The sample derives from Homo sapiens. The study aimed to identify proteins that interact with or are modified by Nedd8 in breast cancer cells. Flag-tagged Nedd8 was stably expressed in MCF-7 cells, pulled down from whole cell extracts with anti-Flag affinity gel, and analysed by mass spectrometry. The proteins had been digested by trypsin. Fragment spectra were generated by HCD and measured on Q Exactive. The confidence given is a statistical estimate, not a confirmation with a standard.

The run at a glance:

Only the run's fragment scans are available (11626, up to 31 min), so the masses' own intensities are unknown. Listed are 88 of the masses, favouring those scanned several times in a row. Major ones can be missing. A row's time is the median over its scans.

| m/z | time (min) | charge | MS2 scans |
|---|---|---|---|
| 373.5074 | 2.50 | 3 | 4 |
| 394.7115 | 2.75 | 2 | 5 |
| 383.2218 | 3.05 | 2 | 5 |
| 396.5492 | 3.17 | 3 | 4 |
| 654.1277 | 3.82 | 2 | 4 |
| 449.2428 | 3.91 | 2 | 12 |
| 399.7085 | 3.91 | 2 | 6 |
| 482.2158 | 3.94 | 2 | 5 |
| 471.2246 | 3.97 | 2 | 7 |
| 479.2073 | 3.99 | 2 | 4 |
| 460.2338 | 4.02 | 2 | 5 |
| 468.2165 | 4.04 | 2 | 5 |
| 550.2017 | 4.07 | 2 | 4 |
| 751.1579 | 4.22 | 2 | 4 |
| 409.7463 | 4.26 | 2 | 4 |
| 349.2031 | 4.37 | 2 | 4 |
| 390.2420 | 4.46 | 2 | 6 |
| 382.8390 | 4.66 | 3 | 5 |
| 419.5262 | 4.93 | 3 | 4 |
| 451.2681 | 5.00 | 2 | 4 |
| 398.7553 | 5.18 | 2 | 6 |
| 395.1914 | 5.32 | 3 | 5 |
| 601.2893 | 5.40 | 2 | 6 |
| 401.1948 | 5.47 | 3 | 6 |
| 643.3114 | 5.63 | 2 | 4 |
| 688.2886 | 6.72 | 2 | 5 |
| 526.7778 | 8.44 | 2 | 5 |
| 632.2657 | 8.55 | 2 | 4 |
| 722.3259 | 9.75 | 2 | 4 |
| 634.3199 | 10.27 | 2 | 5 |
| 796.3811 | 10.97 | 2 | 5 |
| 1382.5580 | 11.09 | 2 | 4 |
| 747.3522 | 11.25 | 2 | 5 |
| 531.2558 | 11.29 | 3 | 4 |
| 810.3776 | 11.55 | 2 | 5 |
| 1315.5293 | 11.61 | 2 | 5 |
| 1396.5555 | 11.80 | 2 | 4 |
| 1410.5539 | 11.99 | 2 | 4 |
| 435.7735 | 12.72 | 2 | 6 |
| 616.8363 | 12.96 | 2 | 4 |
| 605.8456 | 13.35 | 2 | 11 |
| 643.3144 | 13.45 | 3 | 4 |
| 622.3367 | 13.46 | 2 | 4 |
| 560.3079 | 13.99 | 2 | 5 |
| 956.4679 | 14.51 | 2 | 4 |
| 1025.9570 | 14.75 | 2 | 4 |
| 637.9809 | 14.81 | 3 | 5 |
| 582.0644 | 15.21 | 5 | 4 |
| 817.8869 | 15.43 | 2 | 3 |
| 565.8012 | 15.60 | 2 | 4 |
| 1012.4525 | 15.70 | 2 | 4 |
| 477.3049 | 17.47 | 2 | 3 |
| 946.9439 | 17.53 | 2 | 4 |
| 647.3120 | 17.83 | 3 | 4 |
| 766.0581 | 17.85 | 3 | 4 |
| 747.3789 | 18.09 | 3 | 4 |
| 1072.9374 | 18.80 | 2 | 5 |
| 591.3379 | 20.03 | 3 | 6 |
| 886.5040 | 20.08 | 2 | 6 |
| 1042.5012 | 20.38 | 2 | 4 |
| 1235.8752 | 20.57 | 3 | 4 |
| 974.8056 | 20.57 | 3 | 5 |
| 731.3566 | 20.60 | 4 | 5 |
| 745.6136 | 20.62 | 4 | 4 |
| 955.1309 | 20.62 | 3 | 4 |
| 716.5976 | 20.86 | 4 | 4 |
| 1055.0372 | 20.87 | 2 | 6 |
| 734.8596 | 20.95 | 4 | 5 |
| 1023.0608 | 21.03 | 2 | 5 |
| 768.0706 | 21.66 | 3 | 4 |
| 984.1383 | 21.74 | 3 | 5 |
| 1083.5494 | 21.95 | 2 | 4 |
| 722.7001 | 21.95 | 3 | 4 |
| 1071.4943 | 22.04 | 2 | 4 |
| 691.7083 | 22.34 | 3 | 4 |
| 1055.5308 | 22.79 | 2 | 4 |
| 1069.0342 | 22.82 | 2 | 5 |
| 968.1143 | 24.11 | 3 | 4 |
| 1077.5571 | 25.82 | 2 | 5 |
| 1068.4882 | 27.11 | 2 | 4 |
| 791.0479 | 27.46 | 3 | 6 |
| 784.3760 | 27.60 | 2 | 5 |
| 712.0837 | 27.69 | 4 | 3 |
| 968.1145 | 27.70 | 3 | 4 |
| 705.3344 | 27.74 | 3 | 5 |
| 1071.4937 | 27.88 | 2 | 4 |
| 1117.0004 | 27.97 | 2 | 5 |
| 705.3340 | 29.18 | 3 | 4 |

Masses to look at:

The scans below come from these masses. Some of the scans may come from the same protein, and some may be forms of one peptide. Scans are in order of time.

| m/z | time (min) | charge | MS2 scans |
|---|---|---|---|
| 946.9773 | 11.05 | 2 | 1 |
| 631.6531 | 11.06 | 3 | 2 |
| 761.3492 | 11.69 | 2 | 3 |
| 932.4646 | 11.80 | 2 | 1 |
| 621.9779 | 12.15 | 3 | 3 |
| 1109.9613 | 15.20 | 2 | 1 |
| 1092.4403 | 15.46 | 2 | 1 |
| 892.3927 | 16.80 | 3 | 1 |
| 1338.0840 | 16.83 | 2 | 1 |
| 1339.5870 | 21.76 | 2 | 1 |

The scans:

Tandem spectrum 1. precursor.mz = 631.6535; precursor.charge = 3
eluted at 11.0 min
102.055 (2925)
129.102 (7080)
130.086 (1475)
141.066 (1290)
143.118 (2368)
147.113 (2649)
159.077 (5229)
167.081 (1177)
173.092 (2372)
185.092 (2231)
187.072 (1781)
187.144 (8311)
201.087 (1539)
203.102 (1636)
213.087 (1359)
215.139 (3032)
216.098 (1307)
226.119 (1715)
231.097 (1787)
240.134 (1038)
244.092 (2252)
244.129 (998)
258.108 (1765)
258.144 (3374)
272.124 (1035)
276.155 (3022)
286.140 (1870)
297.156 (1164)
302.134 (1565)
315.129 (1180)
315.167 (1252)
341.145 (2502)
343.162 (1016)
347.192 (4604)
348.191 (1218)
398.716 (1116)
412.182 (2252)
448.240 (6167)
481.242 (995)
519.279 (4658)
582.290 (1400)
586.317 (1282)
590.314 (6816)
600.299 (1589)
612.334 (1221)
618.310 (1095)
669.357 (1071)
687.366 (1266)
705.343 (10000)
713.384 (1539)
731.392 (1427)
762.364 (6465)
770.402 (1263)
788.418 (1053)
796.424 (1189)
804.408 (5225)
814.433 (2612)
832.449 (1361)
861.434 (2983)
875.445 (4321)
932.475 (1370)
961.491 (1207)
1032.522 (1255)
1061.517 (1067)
Sequence: TLKGETTTEAVD[Carbamidomethyl]AATAEK (0.70)
From: Immunoglobulin G-binding protein G (spg, P06654, Streptococcus sp.), a common contaminant, if the peptide is right
What each peak is: imm. E (102.055), y1-H2O (129.102), y1-NH3 (130.086), y1 (147.113), GE-CO internal (159.077), AT internal (173.092), TT-H2O internal (185.092), GE internal (187.072), a2 (187.144), EA internal (201.087), TT internal (203.102), ET-H2O internal (213.087), b2 (215.139), D[Carbamidomethyl]A-CO internal (216.098), AAT-H2O internal (226.119), ET internal (231.097), D[Carbamidomethyl]A internal (244.092), AAT internal (244.129), y2-H2O (258.144), VD[Carbamidomethyl] internal (272.124), y2 (276.155), KGE-H2O internal (297.156), TEA internal (302.134), D[Carbamidomethyl]AA internal (315.129), KGE internal (315.167), AVD[Carbamidomethyl] internal (343.162), y3 (347.192), y4 (448.240), b9^2 (481.242), y5 (519.279), y6 (590.314), b6-H2O (612.334), b7-H2O (713.384), b7 (731.392), y7 (762.364), b8-H2O (814.433), b8 (832.449), y8 (861.434), y9 (932.475), b9 (961.491), b10 (1032.522), y10 (1061.517)

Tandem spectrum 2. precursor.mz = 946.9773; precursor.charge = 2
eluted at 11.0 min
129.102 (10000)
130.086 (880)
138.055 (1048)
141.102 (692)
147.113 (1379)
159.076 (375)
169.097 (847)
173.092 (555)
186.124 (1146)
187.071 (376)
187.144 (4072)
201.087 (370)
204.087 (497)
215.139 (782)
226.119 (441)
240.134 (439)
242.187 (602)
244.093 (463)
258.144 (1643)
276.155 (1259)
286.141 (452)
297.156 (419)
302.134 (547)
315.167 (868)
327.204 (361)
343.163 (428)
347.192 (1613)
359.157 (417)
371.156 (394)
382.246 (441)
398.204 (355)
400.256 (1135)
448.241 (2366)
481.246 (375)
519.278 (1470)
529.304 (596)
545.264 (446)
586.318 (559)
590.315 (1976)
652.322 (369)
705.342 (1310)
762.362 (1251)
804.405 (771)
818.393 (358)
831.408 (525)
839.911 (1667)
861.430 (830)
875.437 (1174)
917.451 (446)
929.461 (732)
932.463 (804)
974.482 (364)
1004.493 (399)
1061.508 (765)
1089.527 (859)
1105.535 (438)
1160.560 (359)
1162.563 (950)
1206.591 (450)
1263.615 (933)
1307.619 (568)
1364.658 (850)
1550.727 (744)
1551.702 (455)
Sequence: TLKGETTTEAVD[Carbamidomethyl]AATAEK (0.35); TLKGETTTE[Carbamidomethyl]AVDAATAEK (0.20); TLKGE[Carbamidomethyl]TTTEAVDAATAEK (0.15)
Localization is not certain.
From: Immunoglobulin G-binding protein G (spg, P06654, Streptococcus sp.), a common contaminant, if the peptide is right
What each peak is (top candidate): y1-H2O (129.102), y1-NH3 (130.086), y1 (147.113), GE-CO internal (159.076), AT internal (173.092), KG internal (186.124), GE internal (187.071), a2 (187.144), EA internal (201.087), b2 (215.139), LK internal (242.187), D[Carbamidomethyl]A internal (244.093), y2-H2O (258.144), y2 (276.155), KGE-H2O internal (297.156), TEA internal (302.134), KGE internal (315.167), AVD[Carbamidomethyl] internal (343.163), y3 (347.192), b4-H2O (382.246), b4 (400.256), y4 (448.241), b9^2 (481.246), y5 (519.278), b5 (529.304), y6 (590.315), b12^2 (652.322), y7 (762.362), y16-NH3^2 (831.408), y16^2 (839.911), y8 (861.430), y9 (932.463), y10 (1061.508), y11 (1162.563), y12 (1263.615), y13 (1364.658), y15 (1550.727)

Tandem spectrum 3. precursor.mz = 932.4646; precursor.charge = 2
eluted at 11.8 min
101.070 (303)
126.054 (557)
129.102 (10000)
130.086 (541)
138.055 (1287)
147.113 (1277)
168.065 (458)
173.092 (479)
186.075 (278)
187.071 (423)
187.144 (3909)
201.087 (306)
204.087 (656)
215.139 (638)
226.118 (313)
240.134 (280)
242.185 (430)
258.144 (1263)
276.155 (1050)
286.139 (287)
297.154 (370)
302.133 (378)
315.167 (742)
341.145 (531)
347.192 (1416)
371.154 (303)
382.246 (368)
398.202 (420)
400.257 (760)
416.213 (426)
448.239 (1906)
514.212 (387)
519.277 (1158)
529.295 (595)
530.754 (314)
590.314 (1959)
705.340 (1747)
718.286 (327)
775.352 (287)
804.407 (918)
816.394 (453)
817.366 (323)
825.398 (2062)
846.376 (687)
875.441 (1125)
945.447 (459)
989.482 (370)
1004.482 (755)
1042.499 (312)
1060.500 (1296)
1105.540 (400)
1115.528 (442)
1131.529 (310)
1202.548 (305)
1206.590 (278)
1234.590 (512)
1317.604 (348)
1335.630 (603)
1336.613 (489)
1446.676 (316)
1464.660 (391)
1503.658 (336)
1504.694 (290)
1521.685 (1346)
Sequence: TLKGETT[Formyl]TEAVDAATAEK (0.45); TLKGET[Formyl]TTEAVDAATAEK (0.40)
Localization is not certain.
From: Immunoglobulin G-binding protein G (spg, P06654, Streptococcus sp.), a common contaminant
What each peak is (top candidate): y1-H2O (129.102), y1-NH3 (130.086), y1 (147.113), AT internal (173.092), GE internal (187.071), a2 (187.144), EA internal (201.087), b2 (215.139), LK internal (242.185), y2-H2O (258.144), y2 (276.155), AVD internal (286.139), KGE-H2O internal (297.154), TEA internal (302.133), KGE internal (315.167), y3 (347.192), b4-H2O (382.246), b4 (400.257), KGET internal (416.213), y4 (448.239), y5 (519.277), b5 (529.295), b10^2 (530.754), y6 (590.314), y7 (705.340), y8 (804.407), y16-H2O^2 (816.394), y16^2 (825.398), y9 (875.441), b9 (989.482), y10 (1004.482), b10-H2O (1042.499), b10 (1060.500), y11 (1105.540), y12 (1234.590), y13-H2O (1317.604), y13 (1335.630), y14-H2O (1446.676), y14 (1464.660), y15-H2O (1503.658), y15-NH3 (1504.694), y15 (1521.685)

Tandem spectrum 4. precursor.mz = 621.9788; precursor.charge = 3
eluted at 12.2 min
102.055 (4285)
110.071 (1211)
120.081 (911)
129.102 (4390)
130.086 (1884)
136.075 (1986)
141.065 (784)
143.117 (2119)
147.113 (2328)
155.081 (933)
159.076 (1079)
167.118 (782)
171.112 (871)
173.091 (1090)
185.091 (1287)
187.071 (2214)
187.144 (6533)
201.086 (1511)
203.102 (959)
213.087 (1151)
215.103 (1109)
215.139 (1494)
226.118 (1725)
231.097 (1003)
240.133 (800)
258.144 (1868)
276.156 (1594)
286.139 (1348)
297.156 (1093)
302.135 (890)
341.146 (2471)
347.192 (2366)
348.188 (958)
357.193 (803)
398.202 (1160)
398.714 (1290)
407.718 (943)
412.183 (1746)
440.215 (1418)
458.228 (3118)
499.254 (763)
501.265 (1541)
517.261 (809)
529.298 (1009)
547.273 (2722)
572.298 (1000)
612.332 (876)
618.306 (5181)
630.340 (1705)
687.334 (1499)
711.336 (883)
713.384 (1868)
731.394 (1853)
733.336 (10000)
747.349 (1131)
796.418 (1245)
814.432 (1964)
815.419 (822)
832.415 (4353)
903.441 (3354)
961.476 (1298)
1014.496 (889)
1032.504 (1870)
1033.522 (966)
Sequence: TLKGETTTEAVDAAT[Formyl]AEK (0.90)
From: Immunoglobulin G-binding protein G (spg, P06654, Streptococcus sp.), a common contaminant
What each peak is: imm. E (102.055), y1-H2O (129.102), y1-NH3 (130.086), AV-CO internal (143.117), y1 (147.113), GE-CO internal (159.076), AV internal (171.112), EA-CO internal (173.091), TT-H2O internal (185.091), GE internal (187.071), a2 (187.144), EA internal (201.086), TT internal (203.102), ET-H2O internal (213.087), VD internal (215.103), b2 (215.139), ET internal (231.097), y2-H2O (258.144), y2 (276.156), AVD internal (286.139), TEA internal (302.135), y3 (347.192), b7-H2O^2 (357.193), b8-H2O^2 (407.718), y4-H2O (458.228), b5 (529.298), y5 (547.273), b6-H2O (612.332), y6 (618.306), b6 (630.340), b7-H2O (713.384), b7 (731.394), y7 (733.336), b8-H2O (814.432), b8-NH3 (815.419), y8 (832.415), y9 (903.441), b9 (961.476), b10-H2O (1014.496)

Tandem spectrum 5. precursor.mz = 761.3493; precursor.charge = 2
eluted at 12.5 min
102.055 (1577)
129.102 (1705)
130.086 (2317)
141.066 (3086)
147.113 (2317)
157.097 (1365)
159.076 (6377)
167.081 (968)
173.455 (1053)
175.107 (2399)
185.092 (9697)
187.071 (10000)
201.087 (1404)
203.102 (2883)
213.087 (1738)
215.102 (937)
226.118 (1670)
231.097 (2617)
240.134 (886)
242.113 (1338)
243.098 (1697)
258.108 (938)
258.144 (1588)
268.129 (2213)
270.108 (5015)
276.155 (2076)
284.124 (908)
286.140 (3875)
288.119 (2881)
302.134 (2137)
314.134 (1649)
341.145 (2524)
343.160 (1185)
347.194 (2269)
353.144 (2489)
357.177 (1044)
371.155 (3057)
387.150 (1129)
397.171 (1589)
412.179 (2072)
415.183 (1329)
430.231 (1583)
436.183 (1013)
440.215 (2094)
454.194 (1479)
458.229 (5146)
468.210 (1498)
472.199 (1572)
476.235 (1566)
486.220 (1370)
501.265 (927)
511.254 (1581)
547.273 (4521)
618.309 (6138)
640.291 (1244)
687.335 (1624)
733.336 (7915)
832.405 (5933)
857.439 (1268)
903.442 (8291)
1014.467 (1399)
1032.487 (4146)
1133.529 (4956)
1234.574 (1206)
Against scan 4, the neutral mass is about 342.23 Da lighter. The peaks in common include scan 4's y1, y2, y3, y5, y6, y7, y8 and y9. Moved by the same mass: scan 4's b5 to 187.071 (b2 here).
Sequence: GETTTEAVDAAT[Formyl]AEK (0.90)
From: Immunoglobulin G-binding protein G (spg, P06654, Streptococcus sp.), a common contaminant
What each peak is: imm. E (102.055), y1-H2O (129.102), y1-NH3 (130.086), y1 (147.113), a2 (159.076), TT-CO internal (175.107), TT-H2O internal (185.092), b2 (187.071), EA internal (201.087), TT internal (203.102), ET-H2O internal (213.087), VD internal (215.102), ET internal (231.097), DAA internal (258.108), y2-H2O (258.144), b3-H2O (270.108), y2 (276.155), TEA-H2O internal (284.124), AVD internal (286.140), b3 (288.119), TEA internal (302.134), AAT[Formyl]A internal (343.160), y3 (347.194), AVDA internal (357.177), b4-H2O (371.155), DAAT[Formyl] internal (387.150), EAVD internal (415.183), y4-H2O (458.229), b5-H2O (472.199), y4 (476.235), y5 (547.273), y6 (618.309), y7 (733.336), y8 (832.405), y9 (903.442), y10-H2O (1014.467), y10 (1032.487), y11 (1133.529), y12 (1234.574)

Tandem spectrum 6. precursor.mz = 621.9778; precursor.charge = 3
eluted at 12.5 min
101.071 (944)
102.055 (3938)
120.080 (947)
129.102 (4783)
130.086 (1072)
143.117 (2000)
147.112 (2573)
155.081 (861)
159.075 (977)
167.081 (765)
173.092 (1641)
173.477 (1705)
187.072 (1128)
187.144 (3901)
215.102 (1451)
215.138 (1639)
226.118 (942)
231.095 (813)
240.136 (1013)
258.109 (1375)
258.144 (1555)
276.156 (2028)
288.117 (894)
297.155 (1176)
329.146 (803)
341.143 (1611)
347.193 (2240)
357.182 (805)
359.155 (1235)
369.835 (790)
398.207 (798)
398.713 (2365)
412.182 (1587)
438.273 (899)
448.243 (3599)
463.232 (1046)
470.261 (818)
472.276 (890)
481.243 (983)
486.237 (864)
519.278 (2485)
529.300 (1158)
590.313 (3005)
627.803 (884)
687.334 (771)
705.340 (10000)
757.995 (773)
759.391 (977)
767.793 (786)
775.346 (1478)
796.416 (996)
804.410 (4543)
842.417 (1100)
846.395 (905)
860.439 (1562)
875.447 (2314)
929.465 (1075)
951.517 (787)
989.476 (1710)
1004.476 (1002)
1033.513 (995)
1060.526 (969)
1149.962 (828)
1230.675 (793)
Sequence: TLKGETT[Formyl]TEAVDAATAEK (0.45); TLKGET[Formyl]TTEAVDAATAEK (0.40)
Localization is not certain.
From: Immunoglobulin G-binding protein G (spg, P06654, Streptococcus sp.), a common contaminant
What each peak is (top candidate): imm. E (102.055), y1-H2O (129.102), y1-NH3 (130.086), y1 (147.112), AT-H2O internal (155.081), GE-CO internal (159.075), AT internal (173.092), GE internal (187.072), a2 (187.144), VD internal (215.102), b2 (215.138), DAA internal (258.109), y2-H2O (258.144), y2 (276.156), GET internal (288.117), y3 (347.193), DAAT internal (359.155), y4 (448.243), b9-H2O^2 (486.237), y5 (519.278), b5 (529.300), y6 (590.313), y7-H2O (687.334), y7 (705.340), b7 (759.391), y8 (804.410), b8-H2O (842.417), b8 (860.439), y9 (875.447), b9 (989.476), y10 (1004.476), b10 (1060.526)

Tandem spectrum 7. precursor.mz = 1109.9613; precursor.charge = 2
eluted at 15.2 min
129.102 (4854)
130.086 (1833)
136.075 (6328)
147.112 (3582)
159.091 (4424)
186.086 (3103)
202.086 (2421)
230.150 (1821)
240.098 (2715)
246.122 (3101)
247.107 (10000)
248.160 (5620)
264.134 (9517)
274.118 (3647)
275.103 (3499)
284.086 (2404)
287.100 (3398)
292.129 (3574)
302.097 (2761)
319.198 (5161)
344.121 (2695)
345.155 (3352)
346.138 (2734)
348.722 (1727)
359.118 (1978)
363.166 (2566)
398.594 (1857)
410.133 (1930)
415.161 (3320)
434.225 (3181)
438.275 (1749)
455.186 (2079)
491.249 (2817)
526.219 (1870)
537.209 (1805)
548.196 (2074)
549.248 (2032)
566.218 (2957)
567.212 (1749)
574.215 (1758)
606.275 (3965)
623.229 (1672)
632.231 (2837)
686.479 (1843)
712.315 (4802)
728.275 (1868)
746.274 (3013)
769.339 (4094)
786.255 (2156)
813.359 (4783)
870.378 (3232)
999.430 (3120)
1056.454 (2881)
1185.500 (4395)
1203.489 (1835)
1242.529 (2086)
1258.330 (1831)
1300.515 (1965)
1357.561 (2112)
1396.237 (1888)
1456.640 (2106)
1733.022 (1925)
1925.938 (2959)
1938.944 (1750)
Sequence: QYAND[Carbamidomethyl]NGVDGEWTYDDATK (0.40); QYANDNGVD[Carbamidomethyl]GEWTYDDATK (0.15); QYANDNGVDGE[Carbamidomethyl]WTYDDATK (0.05); QYANDNGVDGEWTYD[Carbamidomethyl]DATK (0.05)
Localization is not certain.
From: Immunoglobulin G-binding protein G (spg, P06654, Streptococcus sp.), a common contaminant, if the peptide is right
What each peak is (top candidate): y1-H2O (129.102), y1-NH3 (130.086), imm. Y (136.075), y1 (147.112), imm. W (159.091), AN internal (186.086), y2-H2O (230.150), y2 (248.160), a2 (264.134), b2-H2O (274.118), b2-NH3 (275.103), DGE-H2O internal (284.086), ND[Carbamidomethyl] internal (287.100), b2 (292.129), DGE internal (302.097), y3 (319.198), D[Carbamidomethyl]NG internal (344.121), b3-H2O (345.155), b3-NH3 (346.138), b3 (363.166), y4 (434.225), y5 (549.248), b5-NH3 (632.231), y6 (712.315), b6-NH3 (746.274), y7 (813.359), y8 (999.430), y10 (1185.500), y11 (1300.515), y13 (1456.640)

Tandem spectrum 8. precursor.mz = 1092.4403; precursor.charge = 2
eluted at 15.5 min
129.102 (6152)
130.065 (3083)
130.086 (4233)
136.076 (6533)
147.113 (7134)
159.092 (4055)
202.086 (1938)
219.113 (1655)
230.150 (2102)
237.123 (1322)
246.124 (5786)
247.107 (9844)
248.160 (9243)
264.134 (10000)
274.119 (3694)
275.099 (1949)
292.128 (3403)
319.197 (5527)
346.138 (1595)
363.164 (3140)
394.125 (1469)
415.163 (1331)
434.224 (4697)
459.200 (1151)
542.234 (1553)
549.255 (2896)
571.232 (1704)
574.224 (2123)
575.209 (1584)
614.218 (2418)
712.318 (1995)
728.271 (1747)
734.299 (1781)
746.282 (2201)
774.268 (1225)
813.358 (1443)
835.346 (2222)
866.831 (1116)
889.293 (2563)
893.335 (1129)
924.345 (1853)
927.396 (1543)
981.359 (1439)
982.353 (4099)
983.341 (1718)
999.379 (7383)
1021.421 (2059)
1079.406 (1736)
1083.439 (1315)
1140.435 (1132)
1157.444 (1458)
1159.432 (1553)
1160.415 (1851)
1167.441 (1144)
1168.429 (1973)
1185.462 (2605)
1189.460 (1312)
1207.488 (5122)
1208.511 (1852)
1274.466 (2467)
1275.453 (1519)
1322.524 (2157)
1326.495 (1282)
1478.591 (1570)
Sequence: QYANDNGVDGEWTYDDATK, carrying a sodium ion in place of a proton (+21.982 Da) at an undetermined site (0.90)
From: Immunoglobulin G-binding protein G (spg, P06654, Streptococcus sp.), a common contaminant
What each peak is: y1-H2O (129.102), y1-NH3 (130.086), imm. Y (136.076), y1 (147.113), imm. W (159.092), y2-H2O (230.150), y2 (248.160), a2 (264.134), b2-H2O (274.119), b2-NH3 (275.099), b2 (292.128), y3 (319.197), b3-NH3 (346.138), b3 (363.164), YDD internal (394.125), y4 (434.224), b4-H2O (459.200), y5 (549.255), b5-H2O (574.224), b5-NH3 (575.209), y6 (712.318), b7-NH3 (746.282), y7 (813.358), precursor-H2O^2 (1083.439), a11 (1157.444), b11-H2O (1167.441), b11-NH3 (1168.429), b11 (1185.462), y10-H2O (1189.460), y10 (1207.488), y11 (1322.524), y13 (1478.591)

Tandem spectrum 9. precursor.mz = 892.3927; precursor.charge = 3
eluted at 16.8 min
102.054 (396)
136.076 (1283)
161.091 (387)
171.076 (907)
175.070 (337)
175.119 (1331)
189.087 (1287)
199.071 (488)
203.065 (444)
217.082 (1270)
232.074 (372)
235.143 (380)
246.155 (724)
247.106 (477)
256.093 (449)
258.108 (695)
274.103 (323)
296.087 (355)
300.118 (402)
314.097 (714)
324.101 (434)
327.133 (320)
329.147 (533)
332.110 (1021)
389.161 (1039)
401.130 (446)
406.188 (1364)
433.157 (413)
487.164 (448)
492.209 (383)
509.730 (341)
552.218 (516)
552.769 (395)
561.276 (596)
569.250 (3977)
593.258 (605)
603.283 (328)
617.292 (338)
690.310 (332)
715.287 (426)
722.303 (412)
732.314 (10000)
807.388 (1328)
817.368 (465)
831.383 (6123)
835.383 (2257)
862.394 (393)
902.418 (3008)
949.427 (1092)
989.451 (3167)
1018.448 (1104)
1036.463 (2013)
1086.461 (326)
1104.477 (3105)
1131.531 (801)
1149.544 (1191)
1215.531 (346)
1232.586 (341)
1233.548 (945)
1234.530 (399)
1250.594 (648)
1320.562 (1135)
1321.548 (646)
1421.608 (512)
Sequence: SSSATYMQLSTPTSEDSAVYYC[Carbamidomethyl]AR (0.99)
What each peak is: imm. E (102.054), imm. Y (136.076), ST-CO internal (161.091), ST-H2O internal (171.076), b2 (175.070), y1 (175.119), ST internal (189.087), SE-H2O internal (199.071), DS internal (203.065), SE internal (217.082), C[Carbamidomethyl]A internal (232.074), y2 (246.155), DSA-H2O internal (256.093), DSA internal (274.103), SED-H2O internal (314.097), YC[Carbamidomethyl] internal (324.101), YY internal (327.133), SED internal (332.110), y3-NH3 (389.161), y3 (406.188), TSED internal (433.157), YYC[Carbamidomethyl] internal (487.164), y4 (569.250), y5-NH3 (715.287), y5 (732.314), y6 (831.383), y7 (902.418), y8 (989.451), y9-H2O (1086.461), y9 (1104.477), y11 (1320.562), y12 (1421.608)

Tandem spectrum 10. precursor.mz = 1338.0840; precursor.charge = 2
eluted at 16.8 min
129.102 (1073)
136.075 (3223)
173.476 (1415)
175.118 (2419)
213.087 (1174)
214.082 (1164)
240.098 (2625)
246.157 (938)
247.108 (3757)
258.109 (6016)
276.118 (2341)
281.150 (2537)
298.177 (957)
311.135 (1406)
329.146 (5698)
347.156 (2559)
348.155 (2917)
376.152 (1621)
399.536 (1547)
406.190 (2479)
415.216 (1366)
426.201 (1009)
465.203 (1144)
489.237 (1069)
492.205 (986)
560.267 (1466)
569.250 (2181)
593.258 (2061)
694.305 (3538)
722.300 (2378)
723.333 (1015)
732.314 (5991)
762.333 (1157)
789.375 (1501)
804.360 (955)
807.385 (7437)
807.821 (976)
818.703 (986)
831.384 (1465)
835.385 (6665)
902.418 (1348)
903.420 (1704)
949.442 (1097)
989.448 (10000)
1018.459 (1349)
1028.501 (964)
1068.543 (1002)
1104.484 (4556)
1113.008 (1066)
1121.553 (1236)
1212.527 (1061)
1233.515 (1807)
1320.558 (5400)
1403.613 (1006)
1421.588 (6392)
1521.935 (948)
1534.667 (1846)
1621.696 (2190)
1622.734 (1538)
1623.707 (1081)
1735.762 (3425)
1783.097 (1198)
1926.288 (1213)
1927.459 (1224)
The same neutral mass as scan 9, in a different charge state and at about the same time. Shared peaks include scan 9's y4, y5, y6, y7, y8, y9, y11 and y12.
Sequence: SSSATYMQLSTPTSEDSAVYYC[Carbamidomethyl]AR (0.99)
What each peak is: imm. Y (136.075), y1 (175.118), y2 (246.157), SSAT internal (347.156), y3 (406.190), VYY internal (426.201), y4 (569.250), y5 (732.314), y6 (831.384), y7 (902.418), y8 (989.448), y9 (1104.484), y10 (1233.515), y11 (1320.558), y12-H2O (1403.613), y12 (1421.588)

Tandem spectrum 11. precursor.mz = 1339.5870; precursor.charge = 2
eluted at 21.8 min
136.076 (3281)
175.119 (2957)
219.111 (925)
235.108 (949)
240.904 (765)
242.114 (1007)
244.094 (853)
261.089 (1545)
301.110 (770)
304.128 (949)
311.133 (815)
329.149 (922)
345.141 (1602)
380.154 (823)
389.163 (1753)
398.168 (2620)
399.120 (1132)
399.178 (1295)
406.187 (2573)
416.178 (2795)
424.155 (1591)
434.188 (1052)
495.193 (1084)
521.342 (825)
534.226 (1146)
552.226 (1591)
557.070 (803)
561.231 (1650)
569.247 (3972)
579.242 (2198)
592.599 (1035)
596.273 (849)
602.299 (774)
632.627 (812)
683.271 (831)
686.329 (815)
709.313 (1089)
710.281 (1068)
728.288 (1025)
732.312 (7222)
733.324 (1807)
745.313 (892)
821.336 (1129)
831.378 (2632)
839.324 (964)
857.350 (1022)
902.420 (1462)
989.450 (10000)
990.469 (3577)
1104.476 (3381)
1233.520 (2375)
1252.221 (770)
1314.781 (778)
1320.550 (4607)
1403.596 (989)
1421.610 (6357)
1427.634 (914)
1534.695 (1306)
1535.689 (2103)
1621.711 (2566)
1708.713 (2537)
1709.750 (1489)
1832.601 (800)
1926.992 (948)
Sequence: SSSTAYMQLSSLTSEDSAVYYC[Carbamidomethyl]AR with an M+1 precursor (0.90)
What each peak is: imm. Y (136.076), y1 (175.119), AY internal (235.108), b3-H2O (244.094), b4-H2O (345.141), y3-NH3 (389.163), y3 (406.187), b5-H2O (416.178), b5 (434.188), y4-NH3 (552.226), y4 (569.247), b6-H2O (579.242), b7-H2O (710.281), b7 (728.288), y5 (732.312), y6 (831.378), b8-NH3 (839.324), y7 (902.420), y8 (989.450), y9 (1104.476), y10 (1233.520), y11 (1320.550), y12-H2O (1403.596), y12 (1421.610), b14-NH3 (1427.634), y13 (1534.695), y13 M+1 (1535.689), y14 (1621.711)

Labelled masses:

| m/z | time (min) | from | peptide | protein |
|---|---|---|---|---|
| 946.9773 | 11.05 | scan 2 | TLKGETTTEAVD[Carbamidomethyl]AATAEK (only a guess) | spg of Streptococcus sp., a contaminant, if the peptide is right |
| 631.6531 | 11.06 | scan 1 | TLKGETTTEAVD[Carbamidomethyl]AATAEK (uncertain) | spg of Streptococcus sp., a contaminant, if the peptide is right |
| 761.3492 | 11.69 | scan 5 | GETTTEAVDAAT[Formyl]AEK | spg of Streptococcus sp., a contaminant |
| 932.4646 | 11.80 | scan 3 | TLKGETT[Formyl]TEAVDAATAEK (site uncertain) | spg of Streptococcus sp., a contaminant |
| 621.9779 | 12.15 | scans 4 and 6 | TLKGETTTEAVDAAT[Formyl]AEK | spg of Streptococcus sp., a contaminant |
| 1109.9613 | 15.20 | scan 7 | QYAND[Carbamidomethyl]NGVDGEWTYDDATK (only a guess) | spg of Streptococcus sp., a contaminant, if the peptide is right |
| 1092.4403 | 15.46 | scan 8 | QYANDNGVDGEWTYDDATK and a sodium ion in place of a proton (+21.982 Da), position not fixed by the fragments | spg of Streptococcus sp., a contaminant |
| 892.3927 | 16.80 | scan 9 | SSSATYMQLSTPTSEDSAVYYC[Carbamidomethyl]AR | - |
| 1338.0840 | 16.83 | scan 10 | SSSATYMQLSTPTSEDSAVYYC[Carbamidomethyl]AR | - |
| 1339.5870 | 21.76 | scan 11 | SSSTAYMQLSSLTSEDSAVYYC[Carbamidomethyl]AR with an M+1 precursor | - |

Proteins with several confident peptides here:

- Scans 3, 4, 5, 6 and 8: 3 peptides of Immunoglobulin G-binding protein G (spg, P06654, Streptococcus sp.), a common contaminant. These scans cover residues 237-254 and 258-276 of its 448 residues. Scans 1, 2 and 7 may belong here too.